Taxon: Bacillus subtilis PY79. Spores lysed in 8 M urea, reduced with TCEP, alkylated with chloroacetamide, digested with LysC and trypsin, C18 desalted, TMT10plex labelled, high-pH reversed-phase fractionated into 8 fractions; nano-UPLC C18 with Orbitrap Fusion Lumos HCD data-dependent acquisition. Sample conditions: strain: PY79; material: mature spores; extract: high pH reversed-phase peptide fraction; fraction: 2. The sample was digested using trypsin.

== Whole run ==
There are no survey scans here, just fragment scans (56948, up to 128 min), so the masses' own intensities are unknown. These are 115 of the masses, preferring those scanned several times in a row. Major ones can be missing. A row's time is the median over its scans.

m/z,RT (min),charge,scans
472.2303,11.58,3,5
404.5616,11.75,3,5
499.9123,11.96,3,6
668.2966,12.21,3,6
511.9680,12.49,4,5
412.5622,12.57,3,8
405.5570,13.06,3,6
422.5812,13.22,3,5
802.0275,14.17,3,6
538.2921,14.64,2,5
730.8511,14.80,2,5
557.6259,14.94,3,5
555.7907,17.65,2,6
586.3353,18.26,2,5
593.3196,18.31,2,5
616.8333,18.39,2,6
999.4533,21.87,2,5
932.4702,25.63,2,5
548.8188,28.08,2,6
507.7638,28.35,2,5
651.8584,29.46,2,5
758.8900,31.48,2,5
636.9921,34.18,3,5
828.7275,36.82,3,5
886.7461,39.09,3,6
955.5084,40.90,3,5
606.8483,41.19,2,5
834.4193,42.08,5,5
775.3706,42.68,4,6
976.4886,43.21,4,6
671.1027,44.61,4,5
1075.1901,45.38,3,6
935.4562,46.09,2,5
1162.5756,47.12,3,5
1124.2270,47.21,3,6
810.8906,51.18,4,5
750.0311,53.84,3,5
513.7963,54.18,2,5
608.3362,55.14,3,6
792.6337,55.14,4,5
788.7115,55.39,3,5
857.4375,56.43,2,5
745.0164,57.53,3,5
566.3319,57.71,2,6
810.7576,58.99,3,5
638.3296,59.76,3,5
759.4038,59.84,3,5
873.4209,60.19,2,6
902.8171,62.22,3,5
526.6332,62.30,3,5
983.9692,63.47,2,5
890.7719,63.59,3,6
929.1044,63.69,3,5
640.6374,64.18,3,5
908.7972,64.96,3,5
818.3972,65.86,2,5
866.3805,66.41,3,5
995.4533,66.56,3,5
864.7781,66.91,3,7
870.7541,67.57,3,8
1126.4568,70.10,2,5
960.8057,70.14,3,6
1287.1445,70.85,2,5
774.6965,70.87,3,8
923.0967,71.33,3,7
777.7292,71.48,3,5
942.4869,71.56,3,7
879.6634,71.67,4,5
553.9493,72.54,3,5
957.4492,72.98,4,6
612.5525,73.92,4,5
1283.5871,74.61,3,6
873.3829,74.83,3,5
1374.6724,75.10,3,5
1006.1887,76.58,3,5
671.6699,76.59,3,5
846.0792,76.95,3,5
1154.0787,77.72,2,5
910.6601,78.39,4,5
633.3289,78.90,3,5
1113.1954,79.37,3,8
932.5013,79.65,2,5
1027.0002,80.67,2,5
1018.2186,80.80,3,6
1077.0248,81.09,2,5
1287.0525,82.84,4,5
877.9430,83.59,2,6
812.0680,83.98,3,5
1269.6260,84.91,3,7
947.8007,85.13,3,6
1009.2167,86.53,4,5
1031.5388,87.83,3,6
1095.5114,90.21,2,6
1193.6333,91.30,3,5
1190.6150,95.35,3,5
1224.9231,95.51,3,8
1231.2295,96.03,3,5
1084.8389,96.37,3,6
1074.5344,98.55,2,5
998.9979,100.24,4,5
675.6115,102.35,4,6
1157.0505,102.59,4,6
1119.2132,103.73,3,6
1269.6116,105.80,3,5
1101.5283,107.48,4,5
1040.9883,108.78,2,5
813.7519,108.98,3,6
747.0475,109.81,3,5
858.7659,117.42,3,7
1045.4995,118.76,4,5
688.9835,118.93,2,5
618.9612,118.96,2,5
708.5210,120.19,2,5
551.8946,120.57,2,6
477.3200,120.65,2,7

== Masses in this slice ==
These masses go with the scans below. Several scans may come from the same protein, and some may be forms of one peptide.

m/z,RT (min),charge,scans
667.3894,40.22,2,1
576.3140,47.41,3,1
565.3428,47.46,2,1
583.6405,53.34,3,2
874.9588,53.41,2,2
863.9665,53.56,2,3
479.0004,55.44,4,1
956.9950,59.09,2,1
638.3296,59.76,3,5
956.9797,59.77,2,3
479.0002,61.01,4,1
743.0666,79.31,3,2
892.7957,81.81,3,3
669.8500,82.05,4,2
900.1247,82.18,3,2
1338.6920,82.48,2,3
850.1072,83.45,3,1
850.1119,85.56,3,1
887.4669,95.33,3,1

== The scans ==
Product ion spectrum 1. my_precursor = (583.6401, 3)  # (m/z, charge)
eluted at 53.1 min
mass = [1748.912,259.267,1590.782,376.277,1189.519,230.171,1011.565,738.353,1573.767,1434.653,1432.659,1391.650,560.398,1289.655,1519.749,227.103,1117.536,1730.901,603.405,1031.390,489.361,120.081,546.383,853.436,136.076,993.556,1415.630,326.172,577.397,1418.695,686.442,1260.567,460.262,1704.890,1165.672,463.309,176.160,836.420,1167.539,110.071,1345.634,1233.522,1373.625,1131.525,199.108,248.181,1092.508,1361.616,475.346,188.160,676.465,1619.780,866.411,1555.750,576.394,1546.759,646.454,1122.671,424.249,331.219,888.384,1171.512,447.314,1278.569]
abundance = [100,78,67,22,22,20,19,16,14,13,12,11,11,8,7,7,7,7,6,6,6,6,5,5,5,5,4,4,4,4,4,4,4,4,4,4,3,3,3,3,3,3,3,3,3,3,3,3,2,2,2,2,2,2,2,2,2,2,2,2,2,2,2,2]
Candidates, best first:
- [TMT6plex]-TEYDQVSDALK[TMT6plex] plus a sodium ion in place of a proton (+21.982 Da), site not determined (fairly confident)
Source protein: Stage IV sporulation protein A (spoIVA, P35149)
Matched peaks:
y1: 376.277
y2: 489.361
y3: 560.398
y7: 1011.565
y9: 1289.655
y10: 1418.695
b1: 331.219
b2: 460.262
b4: 738.353
b5: 866.411
b8: 1189.519
b9: 1260.567
y7-H2O: 993.556
b8-H2O: 1171.512
precursor: 1748.912
imm(Y): 136.076
tag ion: 230.171

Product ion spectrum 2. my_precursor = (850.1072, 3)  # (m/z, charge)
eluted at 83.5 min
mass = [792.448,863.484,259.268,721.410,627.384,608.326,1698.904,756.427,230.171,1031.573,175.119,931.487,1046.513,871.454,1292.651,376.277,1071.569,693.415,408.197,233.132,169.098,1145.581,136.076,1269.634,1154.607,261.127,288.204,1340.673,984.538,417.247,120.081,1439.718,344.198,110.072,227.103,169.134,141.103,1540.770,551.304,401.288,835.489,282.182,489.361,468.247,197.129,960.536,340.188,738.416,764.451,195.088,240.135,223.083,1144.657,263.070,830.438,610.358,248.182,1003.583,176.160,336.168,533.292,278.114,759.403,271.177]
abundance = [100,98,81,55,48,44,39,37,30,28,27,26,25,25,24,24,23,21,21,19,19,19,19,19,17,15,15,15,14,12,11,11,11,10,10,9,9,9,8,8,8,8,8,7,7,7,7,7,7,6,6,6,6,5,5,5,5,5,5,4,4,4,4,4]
Candidates, best first:
- [TMT6plex]-TGYGIAAPALADM[Oxidation]SLDEPEIIR (confident)
Source protein: Stage IV sporulation protein A (spoIVA, P35149)
Matched peaks:
y1: 175.119
y2: 288.204
y3: 401.288
y5: 627.384
y6: 756.427
y7: 871.454
y8: 984.538
y9: 1071.569
b3: 551.304
b4: 608.326
b5: 721.410
b6: 792.448
b7: 863.484
b8: 960.536
b9: 1031.573
b10: 1144.657
y2-NH3: 271.177
y5-NH3: 610.358
y6-H2O: 738.416
y10-CH4SO: 1154.607
y11-CH4SO: 1269.634
y12-CH4SO: 1340.673
b3-H2O: 533.292
a5: 693.415
a6: 764.451
a7: 835.489
a9: 1003.583
AP-CO internal: 141.103
AP internal: 169.098
EP internal: 227.103
AAP internal: 240.135
DM[Oxidation] internal: 263.070
GYG internal: 278.114
PAL internal: 282.182
PEI internal: 340.188
PALAD internal: 468.247
imm(Y): 136.076
tag ion: 230.171

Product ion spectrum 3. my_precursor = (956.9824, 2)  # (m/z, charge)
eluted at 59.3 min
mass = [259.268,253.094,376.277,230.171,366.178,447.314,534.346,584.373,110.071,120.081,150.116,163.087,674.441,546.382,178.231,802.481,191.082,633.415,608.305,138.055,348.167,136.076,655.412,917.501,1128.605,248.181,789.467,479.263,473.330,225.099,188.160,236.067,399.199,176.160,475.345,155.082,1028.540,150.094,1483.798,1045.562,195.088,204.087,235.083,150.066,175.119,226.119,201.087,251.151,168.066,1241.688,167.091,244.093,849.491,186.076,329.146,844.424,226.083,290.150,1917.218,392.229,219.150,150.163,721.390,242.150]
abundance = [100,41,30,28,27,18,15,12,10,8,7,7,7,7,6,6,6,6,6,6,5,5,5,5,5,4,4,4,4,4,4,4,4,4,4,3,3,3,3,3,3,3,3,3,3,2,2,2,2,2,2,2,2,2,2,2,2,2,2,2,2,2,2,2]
Candidates, best first:
- DHLLELM[Oxidation]QDFAHAK[TMT6plex] (fairly confident)
Source protein: Stage IV sporulation protein A (spoIVA, P35149)
Matched peaks:
y1: 376.277
y2: 447.314
y3: 584.373
y4: 655.412
y5: 802.481
y6: 917.501
y7: 1045.562
b2: 253.094
b3: 366.178
b4: 479.263
b5: 608.305
b6: 721.390
y7-NH3: 1028.540
y8-CH4SO: 1128.605
y9-CH4SO: 1241.688
b2-H2O: 235.083
b3-H2O: 348.167
a2: 225.099
imm(H): 110.071
imm(F): 120.081
tag ion: 230.171

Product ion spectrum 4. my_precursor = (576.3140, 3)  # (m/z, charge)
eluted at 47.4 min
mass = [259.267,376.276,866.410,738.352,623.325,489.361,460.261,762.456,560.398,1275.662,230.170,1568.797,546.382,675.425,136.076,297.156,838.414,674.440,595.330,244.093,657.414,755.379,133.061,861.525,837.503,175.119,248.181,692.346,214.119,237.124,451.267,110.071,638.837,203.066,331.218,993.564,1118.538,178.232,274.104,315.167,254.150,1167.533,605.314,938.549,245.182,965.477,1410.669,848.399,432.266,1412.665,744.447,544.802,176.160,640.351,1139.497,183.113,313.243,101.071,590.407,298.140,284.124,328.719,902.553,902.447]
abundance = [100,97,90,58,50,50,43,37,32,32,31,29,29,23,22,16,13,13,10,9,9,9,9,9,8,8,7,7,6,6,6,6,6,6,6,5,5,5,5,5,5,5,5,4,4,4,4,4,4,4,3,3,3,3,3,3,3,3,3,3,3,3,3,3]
Relative to scan 1, this peptide measures about 21.98 Da lighter. Shared peaks include scan 1's b1, b2, b4, b5, y1, y2 and y3. Shifted by that mass: that scan's b8 to 1167.533.
Candidates, best first:
- [TMT6plex]-TEYDQVSDALK[TMT6plex] (confident)
Source protein: Stage IV sporulation protein A (spoIVA, P35149)
Matched peaks:
y1: 376.276
y2: 489.361
y2^2+: 245.182
y3: 560.398
y4: 675.425
y5: 762.456
y6: 861.525
b1: 331.218
b2: 460.261
b3: 623.325
b4: 738.352
b5: 866.410
b6: 965.477
b8: 1167.533
y4-H2O: 657.414
y5-H2O: 744.447
b3-H2O: 605.314
b5-H2O: 848.399
a2: 432.266
a3: 595.330
a5: 838.414
SD internal: 203.066
DQ internal: 244.093
SDA internal: 274.104
QVS-H2O internal: 297.156
QVS internal: 315.167
imm(Q): 101.071
imm(Y): 136.076
tag ion: 230.170
Probably mixed in: [TMT6plex]-K[TMT6plex]WEEEDIYR (3+, m/z 575.98): y1 175.119, y3 451.267, b3 902.553, y8 1139.497, b6 1275.662

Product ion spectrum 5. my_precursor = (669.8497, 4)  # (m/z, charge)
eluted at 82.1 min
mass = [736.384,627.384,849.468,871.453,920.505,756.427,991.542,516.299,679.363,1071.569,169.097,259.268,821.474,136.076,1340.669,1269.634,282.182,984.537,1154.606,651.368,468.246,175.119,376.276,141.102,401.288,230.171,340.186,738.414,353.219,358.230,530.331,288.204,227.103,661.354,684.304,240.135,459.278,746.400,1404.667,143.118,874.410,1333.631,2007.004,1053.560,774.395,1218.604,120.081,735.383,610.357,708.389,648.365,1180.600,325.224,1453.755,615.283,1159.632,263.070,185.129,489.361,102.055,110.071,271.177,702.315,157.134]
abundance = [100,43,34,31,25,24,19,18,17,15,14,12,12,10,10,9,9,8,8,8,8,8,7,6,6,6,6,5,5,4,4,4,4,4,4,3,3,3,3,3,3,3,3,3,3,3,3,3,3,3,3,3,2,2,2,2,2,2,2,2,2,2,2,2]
Relative to scan 2, the neutral mass is about 128.07 Da heavier. Recurring here: scan 2's y1, y2, y3, y5, y6, y7, y8 and y9. Shifted by that mass: scan 2's b3 to 679.363 (b4 here), b4 to 736.384 (b5 here), b5 to 849.468 (b6 here), b6 to 920.505 (b7 here), b7 to 991.542 (b8 here).
Candidates, best first:
- [TMT6plex]-QTGYGIAAPALADM[Oxidation]SLDEPEIIR (confident)
Source protein: Stage IV sporulation protein A (spoIVA, P35149)
Matched peaks:
y1: 175.119
y2: 288.204
y3: 401.288
y4: 530.331
y5: 627.384
y6: 756.427
y7: 871.453
y8: 984.537
y9: 1071.569
y10: 1218.604
y11: 1333.631
y12: 1404.667
b1: 358.230
b2: 459.278
b3: 516.299
b4: 679.363
b5: 736.384
b6: 849.468
b7: 920.505
b8: 991.542
b10: 1159.632
y2-NH3: 271.177
y5-NH3: 610.357
y6-H2O: 738.414
y9-H2O: 1053.560
y10-CH4SO: 1154.606
y11-CH4SO: 1269.634
y12-CH4SO: 1340.669
y13-CH4SO: 1453.755
b4-H2O: 661.354
a4: 651.368
a5: 708.389
a6: 821.474
AP-CO internal: 141.102
IA-CO internal: 157.134
AP internal: 169.097
IA internal: 185.129
EP internal: 227.103
AAP internal: 240.135
DM[Oxidation] internal: 263.070
PAL internal: 282.182
PEI internal: 340.186
IAAP internal: 353.219
PALAD internal: 468.246
PALADM[Oxidation] internal: 615.283
imm(E): 102.055
imm(Y): 136.076
tag ion: 230.171

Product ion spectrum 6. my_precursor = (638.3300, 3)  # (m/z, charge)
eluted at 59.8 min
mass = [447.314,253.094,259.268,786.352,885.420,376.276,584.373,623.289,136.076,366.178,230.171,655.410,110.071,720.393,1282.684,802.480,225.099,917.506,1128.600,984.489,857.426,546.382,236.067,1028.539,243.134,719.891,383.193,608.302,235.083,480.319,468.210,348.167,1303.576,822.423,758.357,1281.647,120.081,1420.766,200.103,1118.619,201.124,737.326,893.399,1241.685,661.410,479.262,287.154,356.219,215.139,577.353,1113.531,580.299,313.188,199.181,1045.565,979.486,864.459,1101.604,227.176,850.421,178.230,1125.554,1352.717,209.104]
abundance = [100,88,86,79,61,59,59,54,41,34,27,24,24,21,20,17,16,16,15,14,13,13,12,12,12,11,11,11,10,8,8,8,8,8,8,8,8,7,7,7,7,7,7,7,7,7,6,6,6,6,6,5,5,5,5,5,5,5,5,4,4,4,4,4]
The same neutral mass as scan 3, at another charge and at about the same time. Recurring here: scan 3's b5, y1, y2, y3, y4, y5, y6 and y7.
Candidates, best first:
- DHLLELM[Oxidation]QDFAHAK[TMT6plex] (confident)
Source protein: Stage IV sporulation protein A (spoIVA, P35149)
Matched peaks:
y1: 376.276
y2: 447.314
y3: 584.373
y4: 655.410
y5: 802.480
y6: 917.506
y7: 1045.565
b2: 253.094
b3: 366.178
b4: 479.262
b5: 608.302
y7-NH3: 1028.539
y8-CH4SO: 1128.600
y9-CH4SO: 1241.685
b2-H2O: 235.083
b3-H2O: 348.167
b7-H2O: 850.421
a2: 225.099
LL-CO internal: 199.181
AH internal: 209.104
LE-CO internal: 215.139
LL internal: 227.176
LE internal: 243.134
LLE internal: 356.219
imm(H): 110.071
imm(F): 120.081
tag ion: 230.171

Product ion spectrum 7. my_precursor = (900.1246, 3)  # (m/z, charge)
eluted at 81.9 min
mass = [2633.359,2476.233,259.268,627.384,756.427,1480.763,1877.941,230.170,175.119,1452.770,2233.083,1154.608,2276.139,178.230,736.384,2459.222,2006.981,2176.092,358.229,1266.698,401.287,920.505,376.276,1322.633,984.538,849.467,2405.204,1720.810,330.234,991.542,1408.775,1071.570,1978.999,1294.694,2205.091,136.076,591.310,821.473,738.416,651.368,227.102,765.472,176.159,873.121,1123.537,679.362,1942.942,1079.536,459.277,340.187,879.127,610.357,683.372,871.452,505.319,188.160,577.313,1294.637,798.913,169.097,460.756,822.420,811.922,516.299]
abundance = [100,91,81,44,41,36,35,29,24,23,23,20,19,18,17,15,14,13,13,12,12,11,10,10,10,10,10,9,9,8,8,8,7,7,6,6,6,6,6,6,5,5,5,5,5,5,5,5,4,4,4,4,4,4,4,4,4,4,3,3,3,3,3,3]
Against scan 5, this peptide measures about 21.98 Da heavier. Shared peaks include that scan's b8, y1, y3, y5, y6, y7, y8 and y9.
Candidates, best first:
- [TMT6plex]-QTGYGIAAPALADM[Oxidation]SLDEPEIIR + a sodium ion in place of a proton (+21.982 Da) (site open) (fairly confident)
Source protein: Stage IV sporulation protein A (spoIVA, P35149)
Matched peaks:
y1: 175.119
y3: 401.287
y5: 627.384
y6: 756.427
y7: 871.452
y8: 984.538
y9: 1071.570
b1: 358.229
b2: 459.277
b3: 516.299
b4: 679.362
b5: 736.384
b6: 849.467
b7: 920.505
b8: 991.542
b13: 1480.763
b17: 1942.942
y5-NH3: 610.357
y6-H2O: 738.416
y10-CH4SO: 1154.608
y21-CH4SO: 2176.092
a1: 330.234
a4: 651.368
a6: 821.473
a13: 1452.770
PEI internal: 340.187
imm(Y): 136.076
tag ion: 230.170

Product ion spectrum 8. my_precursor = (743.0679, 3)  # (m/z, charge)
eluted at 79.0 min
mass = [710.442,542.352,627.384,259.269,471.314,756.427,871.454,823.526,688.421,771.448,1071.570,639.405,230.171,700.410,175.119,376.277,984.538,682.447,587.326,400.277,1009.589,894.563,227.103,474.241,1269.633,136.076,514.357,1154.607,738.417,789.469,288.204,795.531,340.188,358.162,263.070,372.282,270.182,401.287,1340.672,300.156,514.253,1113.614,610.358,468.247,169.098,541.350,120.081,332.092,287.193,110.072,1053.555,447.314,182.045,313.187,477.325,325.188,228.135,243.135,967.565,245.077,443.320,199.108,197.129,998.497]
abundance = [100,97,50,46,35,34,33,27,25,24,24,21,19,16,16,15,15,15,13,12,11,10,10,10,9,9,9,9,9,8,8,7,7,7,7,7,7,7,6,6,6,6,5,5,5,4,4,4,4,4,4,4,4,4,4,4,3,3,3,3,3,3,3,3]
Against scan 2, the neutral mass is about 321.12 Da lighter. Shared peaks include that scan's y1, y2, y3, y5, y6, y7, y8 and y9. Moved by the same mass: scan 2's b8 to 639.405 (b5 here), b9 to 710.442 (b6 here), b10 to 823.526 (b7 here).
Candidates, best first:
- [TMT6plex]-GIAAPALADM[Oxidation]SLDEPEIIR (confident)
Source protein: Stage IV sporulation protein A (spoIVA, P35149)
Matched peaks:
y1: 175.119
y2: 288.204
y3: 401.287
y5: 627.384
y6: 756.427
y7: 871.454
y8: 984.538
y9: 1071.570
b1: 287.193
b2: 400.277
b3: 471.314
b4: 542.352
b5: 639.405
b6: 710.442
b7: 823.526
b8: 894.563
b9: 1009.589
y5-NH3: 610.358
y6-H2O: 738.417
y9-H2O: 1053.555
y10-CH4SO: 1154.607
y11-CH4SO: 1269.633
y12-CH4SO: 1340.672
a2: 372.282
a3: 443.320
a4: 514.357
a6: 682.447
a7: 795.531
AP internal: 169.098
EP-CO internal: 199.108
EP internal: 227.103
EI internal: 243.135
DE internal: 245.077
DM[Oxidation] internal: 263.070
LAD internal: 300.156
PEI internal: 340.188
LDE internal: 358.162
PALAD internal: 468.247
tag ion: 230.171

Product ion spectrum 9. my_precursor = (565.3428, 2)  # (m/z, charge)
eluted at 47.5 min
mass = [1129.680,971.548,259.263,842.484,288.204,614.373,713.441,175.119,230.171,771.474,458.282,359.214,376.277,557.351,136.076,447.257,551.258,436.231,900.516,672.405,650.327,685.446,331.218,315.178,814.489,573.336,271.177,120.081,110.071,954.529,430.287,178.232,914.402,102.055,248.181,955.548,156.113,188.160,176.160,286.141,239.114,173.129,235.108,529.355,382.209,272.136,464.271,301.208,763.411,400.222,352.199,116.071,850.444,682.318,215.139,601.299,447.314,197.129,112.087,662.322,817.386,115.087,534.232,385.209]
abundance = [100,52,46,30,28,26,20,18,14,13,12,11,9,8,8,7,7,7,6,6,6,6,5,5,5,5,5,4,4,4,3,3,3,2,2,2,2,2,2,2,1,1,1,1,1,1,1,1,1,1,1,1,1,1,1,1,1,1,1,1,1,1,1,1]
Candidates, best first:
- [TMT6plex]-EVVGVEIR (confident)
Source protein: Stage IV sporulation protein A (spoIVA, P35149)
Matched peaks:
y1: 175.119
y2: 288.204
y5: 573.336
y6: 672.405
y7: 771.474
b1: 359.214
b2: 458.282
b3: 557.351
b4: 614.373
b5: 713.441
b6: 842.484
y2-NH3: 271.177
y3-NH3: 400.222
a1: 331.218
a2: 430.287
a3: 529.355
a5: 685.446
a6: 814.489
precursor: 1129.680
GVE internal: 286.141
VGVE internal: 385.209
imm(E): 102.055
imm(R-NH3): 112.087
tag ion: 230.171

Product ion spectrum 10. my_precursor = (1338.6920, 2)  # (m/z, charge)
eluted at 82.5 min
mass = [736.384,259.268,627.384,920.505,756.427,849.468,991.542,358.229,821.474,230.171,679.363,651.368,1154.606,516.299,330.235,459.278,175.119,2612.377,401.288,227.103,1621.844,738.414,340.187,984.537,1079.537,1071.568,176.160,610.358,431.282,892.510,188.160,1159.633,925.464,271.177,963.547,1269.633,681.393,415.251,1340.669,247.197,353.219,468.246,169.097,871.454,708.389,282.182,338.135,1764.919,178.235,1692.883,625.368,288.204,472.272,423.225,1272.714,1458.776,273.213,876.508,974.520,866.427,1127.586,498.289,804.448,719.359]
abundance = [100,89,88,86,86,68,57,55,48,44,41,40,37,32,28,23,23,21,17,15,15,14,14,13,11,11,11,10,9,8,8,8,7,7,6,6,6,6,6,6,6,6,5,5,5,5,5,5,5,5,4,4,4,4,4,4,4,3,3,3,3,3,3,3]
The same neutral mass as scan 5, at another charge and at about the same time. The peaks in common include that scan's y1, y2, y3, y5, y6, y7, y8 and y9.
Candidates, best first:
- [TMT6plex]-QTGYGIAAPALADM[Oxidation]SLDEPEIIR (confident)
Source protein: Stage IV sporulation protein A (spoIVA, P35149)
Matched peaks:
y1: 175.119
y2: 288.204
y3: 401.288
y5: 627.384
y6: 756.427
y7: 871.454
y8: 984.537
y9: 1071.568
b1: 358.229
b2: 459.278
b3: 516.299
b4: 679.363
b5: 736.384
b6: 849.468
b7: 920.505
b8: 991.542
b10: 1159.633
b11: 1272.714
b13: 1458.776
y2-NH3: 271.177
y5-NH3: 610.358
y6-H2O: 738.414
y10-CH4SO: 1154.606
y11-CH4SO: 1269.633
y12-CH4SO: 1340.669
y15-CH4SO: 1621.844
y16-CH4SO: 1692.883
b3-H2O: 498.289
b5-NH3: 719.359
b8-NH3: 974.520
a1: 330.235
a2: 431.282
a4: 651.368
a5: 708.389
a6: 821.474
a7: 892.510
a8: 963.547
AP internal: 169.097
EP internal: 227.103
PAL internal: 282.182
PEI internal: 340.187
IAAP internal: 353.219
PALAD internal: 468.246
tag ion: 230.171

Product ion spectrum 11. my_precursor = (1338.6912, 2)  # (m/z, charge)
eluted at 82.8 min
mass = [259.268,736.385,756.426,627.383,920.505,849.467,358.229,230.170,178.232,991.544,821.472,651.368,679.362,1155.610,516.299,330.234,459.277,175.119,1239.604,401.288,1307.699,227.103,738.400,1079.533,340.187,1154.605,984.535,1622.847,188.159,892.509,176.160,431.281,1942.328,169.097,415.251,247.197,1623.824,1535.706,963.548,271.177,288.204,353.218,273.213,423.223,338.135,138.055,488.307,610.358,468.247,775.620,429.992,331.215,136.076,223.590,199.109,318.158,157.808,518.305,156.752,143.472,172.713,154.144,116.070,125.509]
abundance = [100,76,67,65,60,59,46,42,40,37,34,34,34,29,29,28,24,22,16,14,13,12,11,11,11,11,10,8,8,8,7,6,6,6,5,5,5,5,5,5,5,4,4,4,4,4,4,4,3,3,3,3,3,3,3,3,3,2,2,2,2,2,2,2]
Same precursor as scan 10 and at about the same time. The peaks in common include that scan's b7, b8, y1, y2, y3, y5, y6 and y8.
Candidates, best first:
- [TMT6plex]-QTGYGIAAPALADM[Oxidation]SLDEPEIIR (confident)
Source protein: Stage IV sporulation protein A (spoIVA, P35149)
Matched peaks:
y1: 175.119
y2: 288.204
y3: 401.288
y5: 627.383
y6: 756.426
y8: 984.535
b1: 358.229
b2: 459.277
b3: 516.299
b4: 679.362
b5: 736.385
b6: 849.467
b7: 920.505
b8: 991.544
y2-NH3: 271.177
y5-NH3: 610.358
y10-CH4SO: 1154.605
a1: 330.234
a2: 431.281
a3: 488.307
a4: 651.368
a6: 821.472
a7: 892.509
a8: 963.548
AP internal: 169.097
EP-CO internal: 199.109
EP internal: 227.103
PEI internal: 340.187
IAAP internal: 353.218
PALAD internal: 468.247
imm(Y): 136.076
tag ion: 230.170

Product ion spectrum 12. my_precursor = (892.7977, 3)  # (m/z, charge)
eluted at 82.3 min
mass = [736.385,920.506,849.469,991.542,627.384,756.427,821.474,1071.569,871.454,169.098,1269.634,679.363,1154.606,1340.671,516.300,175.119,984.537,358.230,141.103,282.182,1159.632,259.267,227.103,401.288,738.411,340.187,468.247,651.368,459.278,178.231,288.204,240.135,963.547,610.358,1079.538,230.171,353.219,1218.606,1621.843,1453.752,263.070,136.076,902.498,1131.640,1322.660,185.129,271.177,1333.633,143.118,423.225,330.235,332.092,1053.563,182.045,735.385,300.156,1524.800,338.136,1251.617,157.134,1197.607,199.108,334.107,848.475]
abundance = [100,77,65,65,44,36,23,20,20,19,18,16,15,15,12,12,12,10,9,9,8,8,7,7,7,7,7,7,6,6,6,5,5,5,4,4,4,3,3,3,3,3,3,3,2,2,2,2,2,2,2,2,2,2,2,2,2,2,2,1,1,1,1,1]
Same neutral mass as scan 5, at another charge and at about the same time. The peaks in common include scan 5's y3, y5, y6, y7, y8, y9, y10 and y11.
Candidates, best first:
- [TMT6plex]-QTGYGIAAPALADM[Oxidation]SLDEPEIIR (confident)
Source protein: Stage IV sporulation protein A (spoIVA, P35149)
Matched peaks:
y1: 175.119
y2: 288.204
y3: 401.288
y5: 627.384
y6: 756.427
y7: 871.454
y8: 984.537
y9: 1071.569
y10: 1218.606
y11: 1333.633
b1: 358.230
b2: 459.278
b3: 516.300
b4: 679.363
b5: 736.385
b6: 849.469
b7: 920.506
b8: 991.542
b10: 1159.632
y2-NH3: 271.177
y5-NH3: 610.358
y6-H2O: 738.411
y9-H2O: 1053.563
y10-CH4SO: 1154.606
y11-CH4SO: 1269.634
y12-CH4SO: 1340.671
y13-CH4SO: 1453.752
y14-CH4SO: 1524.800
y15-CH4SO: 1621.843
b7-H2O: 902.498
a1: 330.235
a4: 651.368
a6: 821.474
a8: 963.547
a10: 1131.640
AP-CO internal: 141.103
IA-CO internal: 157.134
AP internal: 169.098
IA internal: 185.129
EP-CO internal: 199.108
EP internal: 227.103
AAP internal: 240.135
DM[Oxidation] internal: 263.070
PAL internal: 282.182
LAD internal: 300.156
ADM[Oxidation] internal: 334.107
PEI internal: 340.187
IAAP internal: 353.219
PALAD internal: 468.247
imm(Y): 136.076
tag ion: 230.171

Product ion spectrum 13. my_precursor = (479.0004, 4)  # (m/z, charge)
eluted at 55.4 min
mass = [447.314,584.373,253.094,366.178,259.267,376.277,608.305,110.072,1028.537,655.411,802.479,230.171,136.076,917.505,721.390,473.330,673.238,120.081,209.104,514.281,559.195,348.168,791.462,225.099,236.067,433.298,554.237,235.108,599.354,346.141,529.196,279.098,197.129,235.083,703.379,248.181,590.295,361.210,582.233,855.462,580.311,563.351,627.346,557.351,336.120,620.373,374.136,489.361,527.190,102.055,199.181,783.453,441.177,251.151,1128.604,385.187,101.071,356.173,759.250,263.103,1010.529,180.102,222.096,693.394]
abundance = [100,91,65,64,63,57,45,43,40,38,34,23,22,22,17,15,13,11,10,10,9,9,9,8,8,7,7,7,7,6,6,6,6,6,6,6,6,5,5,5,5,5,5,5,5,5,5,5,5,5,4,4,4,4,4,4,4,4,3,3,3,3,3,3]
The same neutral mass as scan 6, in a different charge state, but 4 min earlier. Shared peaks include scan 6's b3, b5, y1, y2, y3, y4, y5 and y6.
Candidates, best first:
- DHLLELM[Oxidation]QDFAHAK[TMT6plex] (confident)
Source protein: Stage IV sporulation protein A (spoIVA, P35149)
Matched peaks:
y1: 376.277
y2: 447.314
y3: 584.373
y4: 655.411
y5: 802.479
y6: 917.505
b2: 253.094
b3: 366.178
b5: 608.305
b6: 721.390
y7-NH3: 1028.537
y7-H2O^2+: 514.281
y8-CH4SO: 1128.604
b2-H2O: 235.083
b3-H2O: 348.168
b5-H2O: 590.295
b6-H2O: 703.379
a2: 225.099
a5: 580.311
a6: 693.394
AH internal: 209.104
DF-CO internal: 235.108
HL internal: 251.151
DF internal: 263.103
FAH internal: 356.173
imm(Q): 101.071
imm(E): 102.055
imm(H): 110.072
imm(F): 120.081
tag ion: 230.171

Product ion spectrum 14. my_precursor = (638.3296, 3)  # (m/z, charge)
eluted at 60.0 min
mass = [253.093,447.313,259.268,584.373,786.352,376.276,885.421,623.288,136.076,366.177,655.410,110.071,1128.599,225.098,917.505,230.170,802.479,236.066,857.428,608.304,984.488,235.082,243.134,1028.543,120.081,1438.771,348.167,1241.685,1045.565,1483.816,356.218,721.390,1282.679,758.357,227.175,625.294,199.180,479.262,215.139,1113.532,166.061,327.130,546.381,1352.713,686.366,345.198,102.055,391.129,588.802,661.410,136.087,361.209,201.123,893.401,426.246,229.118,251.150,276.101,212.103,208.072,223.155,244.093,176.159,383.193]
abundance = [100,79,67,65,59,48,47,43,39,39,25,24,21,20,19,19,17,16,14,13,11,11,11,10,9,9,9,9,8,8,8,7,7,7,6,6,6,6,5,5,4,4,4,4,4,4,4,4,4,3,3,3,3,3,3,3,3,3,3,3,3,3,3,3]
The same precursor as scan 6 and at about the same time. The peaks in common include that scan's b5, y1, y2, y3, y4, y5, y6 and y7.
Candidates, best first:
- DHLLELM[Oxidation]QDFAHAK[TMT6plex] (confident)
Source protein: Stage IV sporulation protein A (spoIVA, P35149)
Matched peaks:
y1: 376.276
y2: 447.313
y3: 584.373
y4: 655.410
y5: 802.479
y6: 917.505
y7: 1045.565
b2: 253.093
b3: 366.177
b4: 479.262
b5: 608.304
b6: 721.390
y7-NH3: 1028.543
y8-CH4SO: 1128.599
y9-CH4SO: 1241.685
y11-CH4SO: 1483.816
b2-H2O: 235.082
b3-H2O: 348.167
a2: 225.098
LL-CO internal: 199.180
LE-CO internal: 215.139
HL-CO internal: 223.155
LL internal: 227.175
LE internal: 243.134
QD internal: 244.093
HL internal: 251.150
M[Oxidation]Q internal: 276.101
LLE internal: 356.218
M[Oxidation]QD internal: 391.129
imm(E): 102.055
imm(H): 110.071
imm(F): 120.081
tag ion: 230.170

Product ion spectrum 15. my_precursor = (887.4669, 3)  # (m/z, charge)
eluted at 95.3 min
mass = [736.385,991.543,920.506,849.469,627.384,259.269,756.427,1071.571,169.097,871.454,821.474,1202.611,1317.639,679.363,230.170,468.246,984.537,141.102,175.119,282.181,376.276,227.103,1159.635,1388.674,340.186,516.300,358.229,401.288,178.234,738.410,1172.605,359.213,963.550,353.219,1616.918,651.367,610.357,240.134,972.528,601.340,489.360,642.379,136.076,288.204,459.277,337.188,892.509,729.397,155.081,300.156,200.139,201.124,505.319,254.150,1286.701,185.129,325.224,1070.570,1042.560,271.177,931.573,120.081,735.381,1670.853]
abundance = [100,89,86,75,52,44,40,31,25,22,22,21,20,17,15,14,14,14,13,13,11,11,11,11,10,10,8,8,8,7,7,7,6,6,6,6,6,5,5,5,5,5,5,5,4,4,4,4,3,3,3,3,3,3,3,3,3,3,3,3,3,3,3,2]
Against scan 11, this peptide measures about 15.99 Da lighter. The peaks in common include that scan's b7, b8, y1, y2, y3, y5, y6 and y8.
Candidates, best first:
- [TMT6plex]-QTGYGIAAPALADMSLDEPEIIR (confident)
Source protein: Stage IV sporulation protein A (spoIVA, P35149)
Matched peaks:
y1: 175.119
y2: 288.204
y3: 401.288
y5: 627.384
y6: 756.427
y7: 871.454
y8: 984.537
y9: 1071.571
y10: 1202.611
y11: 1317.639
y12: 1388.674
b1: 358.229
b2: 459.277
b3: 516.300
b4: 679.363
b5: 736.385
b6: 849.469
b7: 920.506
b8: 991.543
b10: 1159.635
y2-NH3: 271.177
y5-NH3: 610.357
y6-H2O: 738.410
a4: 651.367
a6: 821.474
a7: 892.509
a8: 963.550
AP-CO internal: 141.102
AP internal: 169.097
IA internal: 185.129
SL internal: 201.124
EP internal: 227.103
AAP internal: 240.134
PAL internal: 282.181
LAD internal: 300.156
PEI internal: 340.186
IAAP internal: 353.219
PALAD internal: 468.246
imm(Y): 136.076
tag ion: 230.170
Probably mixed in: [TMT6plex]-EIEQLEAEILK[TMT6plex] (2+, m/z 887.03): y1 376.276, y2 489.360, b3 601.340, b4 729.397, y6 931.573, b7 1042.560

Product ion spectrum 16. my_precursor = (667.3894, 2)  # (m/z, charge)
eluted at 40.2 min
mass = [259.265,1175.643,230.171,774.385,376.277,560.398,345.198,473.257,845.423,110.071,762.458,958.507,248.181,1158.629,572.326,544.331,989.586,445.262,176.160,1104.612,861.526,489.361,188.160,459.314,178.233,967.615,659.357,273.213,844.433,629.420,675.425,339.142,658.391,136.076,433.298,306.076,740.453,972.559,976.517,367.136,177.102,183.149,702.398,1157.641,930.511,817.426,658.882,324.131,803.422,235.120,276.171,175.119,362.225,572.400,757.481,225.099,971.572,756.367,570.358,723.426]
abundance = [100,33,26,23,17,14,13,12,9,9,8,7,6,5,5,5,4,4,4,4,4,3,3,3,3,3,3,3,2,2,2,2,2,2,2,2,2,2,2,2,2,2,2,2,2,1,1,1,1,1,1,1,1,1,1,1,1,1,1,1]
Compared with scan 4, the neutral mass is about 393.16 Da lighter. Shared peaks include that scan's y1, y2, y3, y4, y5 and y6. Shifted by that mass: that scan's b4 to 345.198 (b1 here), b5 to 473.257 (b2 here), b6 to 572.326 (b3 here), b8 to 774.385 (b5 here).
Candidates, best first:
- [TMT6plex]-DQVSDALK[TMT6plex] (confident)
Source protein: Stage IV sporulation protein A (spoIVA, P35149)
Matched peaks:
y1: 376.277
y2: 489.361
y3: 560.398
y4: 675.425
y5: 762.458
y6: 861.526
y7: 989.586
b1: 345.198
b2: 473.257
b3: 572.326
b4: 659.357
b5: 774.385
b6: 845.423
b7: 958.507
y7-H2O: 971.572
y7-NH3: 972.559
b5-H2O: 756.367
a2: 445.262
a3: 544.331
a6: 817.426
a7: 930.511
precursor-H2O^2+: 658.391
precursor-NH3^2+: 658.882
tag ion: 230.171

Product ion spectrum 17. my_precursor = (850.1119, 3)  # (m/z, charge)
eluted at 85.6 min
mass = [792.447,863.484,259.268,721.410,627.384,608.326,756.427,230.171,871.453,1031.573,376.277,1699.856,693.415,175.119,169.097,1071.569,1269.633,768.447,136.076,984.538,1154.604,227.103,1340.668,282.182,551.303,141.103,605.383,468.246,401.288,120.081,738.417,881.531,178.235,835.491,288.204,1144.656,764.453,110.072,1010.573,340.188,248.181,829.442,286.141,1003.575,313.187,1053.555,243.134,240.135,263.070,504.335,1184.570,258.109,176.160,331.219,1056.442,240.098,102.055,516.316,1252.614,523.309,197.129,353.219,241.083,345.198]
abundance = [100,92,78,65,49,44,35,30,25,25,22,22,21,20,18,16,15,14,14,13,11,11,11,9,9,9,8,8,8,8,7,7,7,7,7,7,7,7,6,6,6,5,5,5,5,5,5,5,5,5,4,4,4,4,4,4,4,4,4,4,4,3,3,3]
The same precursor as scan 2, but 2 min later. Recurring here: that scan's y1, y2, y3, y5, y6, y7, y8 and y9.
Candidates, best first:
- [TMT6plex]-TGYGIAAPALADM[Oxidation]SLDEPEIIR (confident)
Source protein: Stage IV sporulation protein A (spoIVA, P35149)
Matched peaks:
y1: 175.119
y2: 288.204
y3: 401.288
y5: 627.384
y6: 756.427
y7: 871.453
y8: 984.538
y9: 1071.569
b1: 331.219
b3: 551.303
b4: 608.326
b5: 721.410
b6: 792.447
b7: 863.484
b9: 1031.573
b10: 1144.656
y6-H2O: 738.417
y9-H2O: 1053.555
y10-CH4SO: 1154.604
y11-CH4SO: 1269.633
y12-CH4SO: 1340.668
a3: 523.309
a5: 693.415
a6: 764.453
a7: 835.491
a9: 1003.575
AP-CO internal: 141.103
AP internal: 169.097
EP internal: 227.103
AAP internal: 240.135
EI internal: 243.134
DM[Oxidation] internal: 263.070
PAL internal: 282.182
GIAA internal: 313.187
PEI internal: 340.188
IAAP internal: 353.219
PALAD internal: 468.246
imm(E): 102.055
imm(Y): 136.076
tag ion: 230.171

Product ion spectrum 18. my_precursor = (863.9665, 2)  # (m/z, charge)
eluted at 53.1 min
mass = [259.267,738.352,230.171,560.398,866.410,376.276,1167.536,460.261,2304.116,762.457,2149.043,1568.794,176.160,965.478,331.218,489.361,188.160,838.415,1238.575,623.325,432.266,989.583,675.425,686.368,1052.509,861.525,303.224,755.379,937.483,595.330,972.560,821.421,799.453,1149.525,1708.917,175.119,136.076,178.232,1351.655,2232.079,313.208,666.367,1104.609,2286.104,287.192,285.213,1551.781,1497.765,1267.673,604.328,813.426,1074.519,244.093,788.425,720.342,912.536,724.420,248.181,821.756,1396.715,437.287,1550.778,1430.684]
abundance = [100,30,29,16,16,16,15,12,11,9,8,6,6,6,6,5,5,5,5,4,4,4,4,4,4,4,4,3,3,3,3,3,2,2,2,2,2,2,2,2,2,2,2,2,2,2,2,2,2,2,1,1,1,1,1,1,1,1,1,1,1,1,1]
Same neutral mass as scan 4, at another charge, but 6 min later. Recurring here: scan 4's b6, b8, y1, y2, y3, y4, y5 and y6.
Candidates, best first:
- [TMT6plex]-TEYDQVSDALK[TMT6plex] (confident)
Source protein: Stage IV sporulation protein A (spoIVA, P35149)
Matched peaks:
y1: 376.276
y2: 489.361
y3: 560.398
y4: 675.425
y5: 762.457
y6: 861.525
y7: 989.583
y8: 1104.609
y9: 1267.673
y10: 1396.715
b1: 331.218
b2: 460.261
b3: 623.325
b4: 738.352
b5: 866.410
b6: 965.478
b7: 1052.509
b8: 1167.536
b9: 1238.575
b10: 1351.655
y7-NH3: 972.560
b4-H2O: 720.342
b8-H2O: 1149.525
a1: 303.224
a2: 432.266
a3: 595.330
a5: 838.415
a6: 937.483
DQ internal: 244.093
imm(Y): 136.076
tag ion: 230.171

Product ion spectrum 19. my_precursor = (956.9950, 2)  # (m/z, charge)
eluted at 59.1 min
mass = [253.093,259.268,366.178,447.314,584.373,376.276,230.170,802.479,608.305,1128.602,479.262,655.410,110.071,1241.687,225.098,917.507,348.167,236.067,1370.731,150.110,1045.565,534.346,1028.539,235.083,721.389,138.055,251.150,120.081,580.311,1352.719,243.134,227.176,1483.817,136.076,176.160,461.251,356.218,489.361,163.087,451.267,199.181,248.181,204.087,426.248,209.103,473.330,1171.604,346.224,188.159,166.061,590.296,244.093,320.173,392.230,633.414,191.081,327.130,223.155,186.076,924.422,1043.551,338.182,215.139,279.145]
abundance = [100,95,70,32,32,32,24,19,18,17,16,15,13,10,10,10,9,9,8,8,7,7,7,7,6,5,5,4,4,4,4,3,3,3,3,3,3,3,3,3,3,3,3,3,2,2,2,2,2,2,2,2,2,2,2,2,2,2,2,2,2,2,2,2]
Same neutral mass as scan 13, at another charge, but 4 min later. Recurring here: that scan's b5, b6, y1, y2, y3, y4, y5 and y6.
Candidates, best first:
- DHLLELM[Oxidation]QDFAHAK[TMT6plex] (confident)
Source protein: Stage IV sporulation protein A (spoIVA, P35149)
Matched peaks:
y1: 376.276
y2: 447.314
y3: 584.373
y4: 655.410
y5: 802.479
y6: 917.507
y7: 1045.565
b2: 253.093
b3: 366.178
b4: 479.262
b5: 608.305
b6: 721.389
y7-NH3: 1028.539
y8-CH4SO: 1128.602
y9-CH4SO: 1241.687
y10-CH4SO: 1370.731
y11-CH4SO: 1483.817
b2-H2O: 235.083
b3-H2O: 348.167
b4-H2O: 461.251
b5-H2O: 590.296
a2: 225.098
a3: 338.182
a4: 451.267
a5: 580.311
LL-CO internal: 199.181
AH internal: 209.103
LE-CO internal: 215.139
HL-CO internal: 223.155
LL internal: 227.176
LE internal: 243.134
QD internal: 244.093
HL internal: 251.150
LLE internal: 356.218
imm(H): 110.071
imm(F): 120.081
tag ion: 230.170

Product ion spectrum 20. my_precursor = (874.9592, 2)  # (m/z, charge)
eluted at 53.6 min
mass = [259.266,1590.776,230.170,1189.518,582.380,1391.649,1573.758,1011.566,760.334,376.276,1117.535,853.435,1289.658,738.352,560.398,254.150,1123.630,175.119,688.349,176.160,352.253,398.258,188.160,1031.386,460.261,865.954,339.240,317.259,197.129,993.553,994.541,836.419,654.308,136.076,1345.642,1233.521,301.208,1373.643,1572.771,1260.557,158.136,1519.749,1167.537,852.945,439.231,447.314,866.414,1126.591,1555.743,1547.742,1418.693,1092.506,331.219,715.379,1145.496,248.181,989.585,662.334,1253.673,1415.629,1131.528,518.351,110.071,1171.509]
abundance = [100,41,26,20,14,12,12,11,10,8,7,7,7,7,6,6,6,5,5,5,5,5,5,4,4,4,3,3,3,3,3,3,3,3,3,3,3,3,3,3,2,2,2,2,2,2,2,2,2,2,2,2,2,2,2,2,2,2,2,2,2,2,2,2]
Same neutral mass as scan 1, in a different charge state and at about the same time. Shared peaks include that scan's b5, b8, b9, y1, y3, y7, y9 and y10.
Candidates, best first:
- [TMT6plex]-TEYDQVSDALK[TMT6plex] with a sodium ion in place of a proton (+21.982 Da) (unlocalised) (fairly confident)
Source protein: Stage IV sporulation protein A (spoIVA, P35149)
Matched peaks:
y1: 376.276
y3: 560.398
y7: 1011.566
y8: 1126.591
y9: 1289.658
y10: 1418.693
b1: 331.219
b2: 460.261
b4: 738.352
b5: 866.414
b8: 1189.518
b9: 1260.557
b10: 1373.643
y7-H2O: 993.553
y7-NH3: 994.541
b8-H2O: 1171.509
a10: 1345.642
precursor-H2O^2+: 865.954
imm(Y): 136.076
tag ion: 230.170

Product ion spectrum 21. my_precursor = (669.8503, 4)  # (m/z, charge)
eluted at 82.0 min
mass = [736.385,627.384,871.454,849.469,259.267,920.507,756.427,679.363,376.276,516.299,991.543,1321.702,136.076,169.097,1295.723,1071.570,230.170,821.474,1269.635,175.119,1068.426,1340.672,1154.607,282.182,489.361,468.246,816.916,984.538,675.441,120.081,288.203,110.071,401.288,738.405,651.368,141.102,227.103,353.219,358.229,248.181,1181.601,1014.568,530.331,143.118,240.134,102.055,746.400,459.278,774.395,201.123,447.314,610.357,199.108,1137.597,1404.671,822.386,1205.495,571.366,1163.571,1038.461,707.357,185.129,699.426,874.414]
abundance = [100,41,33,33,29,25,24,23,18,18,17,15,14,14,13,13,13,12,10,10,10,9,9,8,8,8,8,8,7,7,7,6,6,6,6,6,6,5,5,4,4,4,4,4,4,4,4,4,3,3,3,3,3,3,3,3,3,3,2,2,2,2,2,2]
Same neutral mass as scan 12, in a different charge state and at about the same time. Shared peaks include that scan's y1, y2, y3, y5, y6, y7, y8 and y9.
Candidates, best first:
- [TMT6plex]-QTGYGIAAPALADM[Oxidation]SLDEPEIIR (confident)
Source protein: Stage IV sporulation protein A (spoIVA, P35149)
Matched peaks:
y1: 175.119
y2: 288.203
y3: 401.288
y4: 530.331
y5: 627.384
y6: 756.427
y7: 871.454
y8: 984.538
y9: 1071.570
y12: 1404.671
b1: 358.229
b2: 459.278
b3: 516.299
b4: 679.363
b5: 736.385
b6: 849.469
b7: 920.507
b8: 991.543
y5-NH3: 610.357
y10-CH4SO: 1154.607
y11-CH4SO: 1269.635
y12-CH4SO: 1340.672
a4: 651.368
a6: 821.474
AP-CO internal: 141.102
AP internal: 169.097
IA internal: 185.129
EP-CO internal: 199.108
SL internal: 201.123
EP internal: 227.103
AAP internal: 240.134
PAL internal: 282.182
IAAP internal: 353.219
PALAD internal: 468.246
imm(E): 102.055
imm(Y): 136.076
tag ion: 230.170

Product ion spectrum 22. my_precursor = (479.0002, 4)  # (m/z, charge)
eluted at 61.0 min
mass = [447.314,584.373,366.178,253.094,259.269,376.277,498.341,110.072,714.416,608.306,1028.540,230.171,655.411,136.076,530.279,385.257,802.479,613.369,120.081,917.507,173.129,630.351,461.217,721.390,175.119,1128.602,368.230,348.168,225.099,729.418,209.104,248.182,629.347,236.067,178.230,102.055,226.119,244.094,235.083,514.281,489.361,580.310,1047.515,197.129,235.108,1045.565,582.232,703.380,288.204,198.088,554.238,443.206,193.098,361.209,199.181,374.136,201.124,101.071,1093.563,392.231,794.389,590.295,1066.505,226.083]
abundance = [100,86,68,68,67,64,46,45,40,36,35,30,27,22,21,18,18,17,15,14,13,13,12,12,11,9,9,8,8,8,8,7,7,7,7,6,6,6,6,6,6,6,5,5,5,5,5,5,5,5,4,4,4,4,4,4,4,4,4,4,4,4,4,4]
Same precursor as scan 13, but 6 min later. Shared peaks include scan 13's b5, b6, y1, y2, y3, y4, y5 and y6.
Candidates, best first:
- DHLLELM[Oxidation]QDFAHAK[TMT6plex] (confident)
Source protein: Stage IV sporulation protein A (spoIVA, P35149)
Matched peaks:
y1: 376.277
y2: 447.314
y3: 584.373
y4: 655.411
y5: 802.479
y6: 917.507
y7: 1045.565
b2: 253.094
b3: 366.178
b5: 608.306
b6: 721.390
y7-NH3: 1028.540
y7-H2O^2+: 514.281
y8-CH4SO: 1128.602
b2-H2O: 235.083
b3-H2O: 348.168
b5-H2O: 590.295
b6-H2O: 703.380
b9-CH4SO: 1047.515
a2: 225.099
a5: 580.310
AH internal: 209.104
QD internal: 244.094
imm(Q): 101.071
imm(E): 102.055
imm(H): 110.072
imm(F): 120.081
tag ion: 230.171

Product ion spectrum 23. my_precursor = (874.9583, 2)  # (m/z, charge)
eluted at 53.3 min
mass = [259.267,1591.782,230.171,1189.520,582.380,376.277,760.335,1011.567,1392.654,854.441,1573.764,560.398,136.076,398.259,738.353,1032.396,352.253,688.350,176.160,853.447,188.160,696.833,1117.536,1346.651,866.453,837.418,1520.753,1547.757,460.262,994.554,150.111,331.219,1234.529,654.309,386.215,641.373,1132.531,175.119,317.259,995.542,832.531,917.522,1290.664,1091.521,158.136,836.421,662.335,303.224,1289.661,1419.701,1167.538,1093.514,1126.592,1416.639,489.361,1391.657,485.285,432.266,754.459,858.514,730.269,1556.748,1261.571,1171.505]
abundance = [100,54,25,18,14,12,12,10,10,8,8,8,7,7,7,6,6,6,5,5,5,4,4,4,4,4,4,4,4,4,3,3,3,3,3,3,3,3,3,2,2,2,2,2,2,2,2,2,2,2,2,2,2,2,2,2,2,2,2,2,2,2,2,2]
The same precursor as scan 20 and at about the same time. Recurring here: scan 20's b2, b4, b8, y1, y3, y7, y8 and y9.
Candidates, best first:
- [TMT6plex]-TEYDQVSDALK[TMT6plex], carrying a sodium ion in place of a proton (+21.982 Da) at an undetermined site (fairly confident)
Source protein: Stage IV sporulation protein A (spoIVA, P35149)
Matched peaks:
y1: 376.277
y2: 489.361
y3: 560.398
y7: 1011.567
y8: 1126.592
y9: 1289.661
b1: 331.219
b2: 460.262
b4: 738.353
b8: 1189.520
b8-H2O: 1171.505
a1: 303.224
a2: 432.266
precursor-NH3^2+: 866.453
imm(Y): 136.076
tag ion: 230.171
y9 isotope: 1290.664

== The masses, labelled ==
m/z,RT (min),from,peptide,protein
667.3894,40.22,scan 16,[TMT6plex]-DQVSDALK[TMT6plex],spoIVA
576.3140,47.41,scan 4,[TMT6plex]-TEYDQVSDALK[TMT6plex],spoIVA
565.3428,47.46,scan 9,[TMT6plex]-EVVGVEIR,spoIVA
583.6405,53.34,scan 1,"[TMT6plex]-TEYDQVSDALK[TMT6plex] and a sodium ion in place of a proton (+21.982 Da), position not fixed by the fragments",spoIVA
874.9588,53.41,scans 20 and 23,"[TMT6plex]-TEYDQVSDALK[TMT6plex] plus a sodium ion in place of a proton (+21.982 Da), site not determined",spoIVA
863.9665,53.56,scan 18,[TMT6plex]-TEYDQVSDALK[TMT6plex],spoIVA
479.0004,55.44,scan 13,DHLLELM[Oxidation]QDFAHAK[TMT6plex],spoIVA
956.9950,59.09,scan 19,DHLLELM[Oxidation]QDFAHAK[TMT6plex],spoIVA
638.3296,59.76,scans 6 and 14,DHLLELM[Oxidation]QDFAHAK[TMT6plex],spoIVA
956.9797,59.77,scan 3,DHLLELM[Oxidation]QDFAHAK[TMT6plex],spoIVA
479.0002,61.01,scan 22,DHLLELM[Oxidation]QDFAHAK[TMT6plex],spoIVA
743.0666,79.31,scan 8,[TMT6plex]-GIAAPALADM[Oxidation]SLDEPEIIR,spoIVA
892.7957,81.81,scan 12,[TMT6plex]-QTGYGIAAPALADM[Oxidation]SLDEPEIIR,spoIVA
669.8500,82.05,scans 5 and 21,[TMT6plex]-QTGYGIAAPALADM[Oxidation]SLDEPEIIR,spoIVA
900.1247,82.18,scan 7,"[TMT6plex]-QTGYGIAAPALADM[Oxidation]SLDEPEIIR plus a sodium ion in place of a proton (+21.982 Da), site not determined",spoIVA
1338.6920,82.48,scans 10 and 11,[TMT6plex]-QTGYGIAAPALADM[Oxidation]SLDEPEIIR,spoIVA
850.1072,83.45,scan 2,[TMT6plex]-TGYGIAAPALADM[Oxidation]SLDEPEIIR,spoIVA
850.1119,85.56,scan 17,[TMT6plex]-TGYGIAAPALADM[Oxidation]SLDEPEIIR,spoIVA
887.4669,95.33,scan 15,[TMT6plex]-QTGYGIAAPALADMSLDEPEIIR,spoIVA

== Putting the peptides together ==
- Scans 1, 2, 3, 4, 5, 6, 7, 8, 9, 10, 11, 12, 13, 14, 15, 16, 17, 18, 19, 20, 21, 22 and 23: 7 peptides of Stage IV sporulation protein A (spoIVA, P35149). These scans cover residues 324-331, 334-358 and 362-384 of its 492 residues.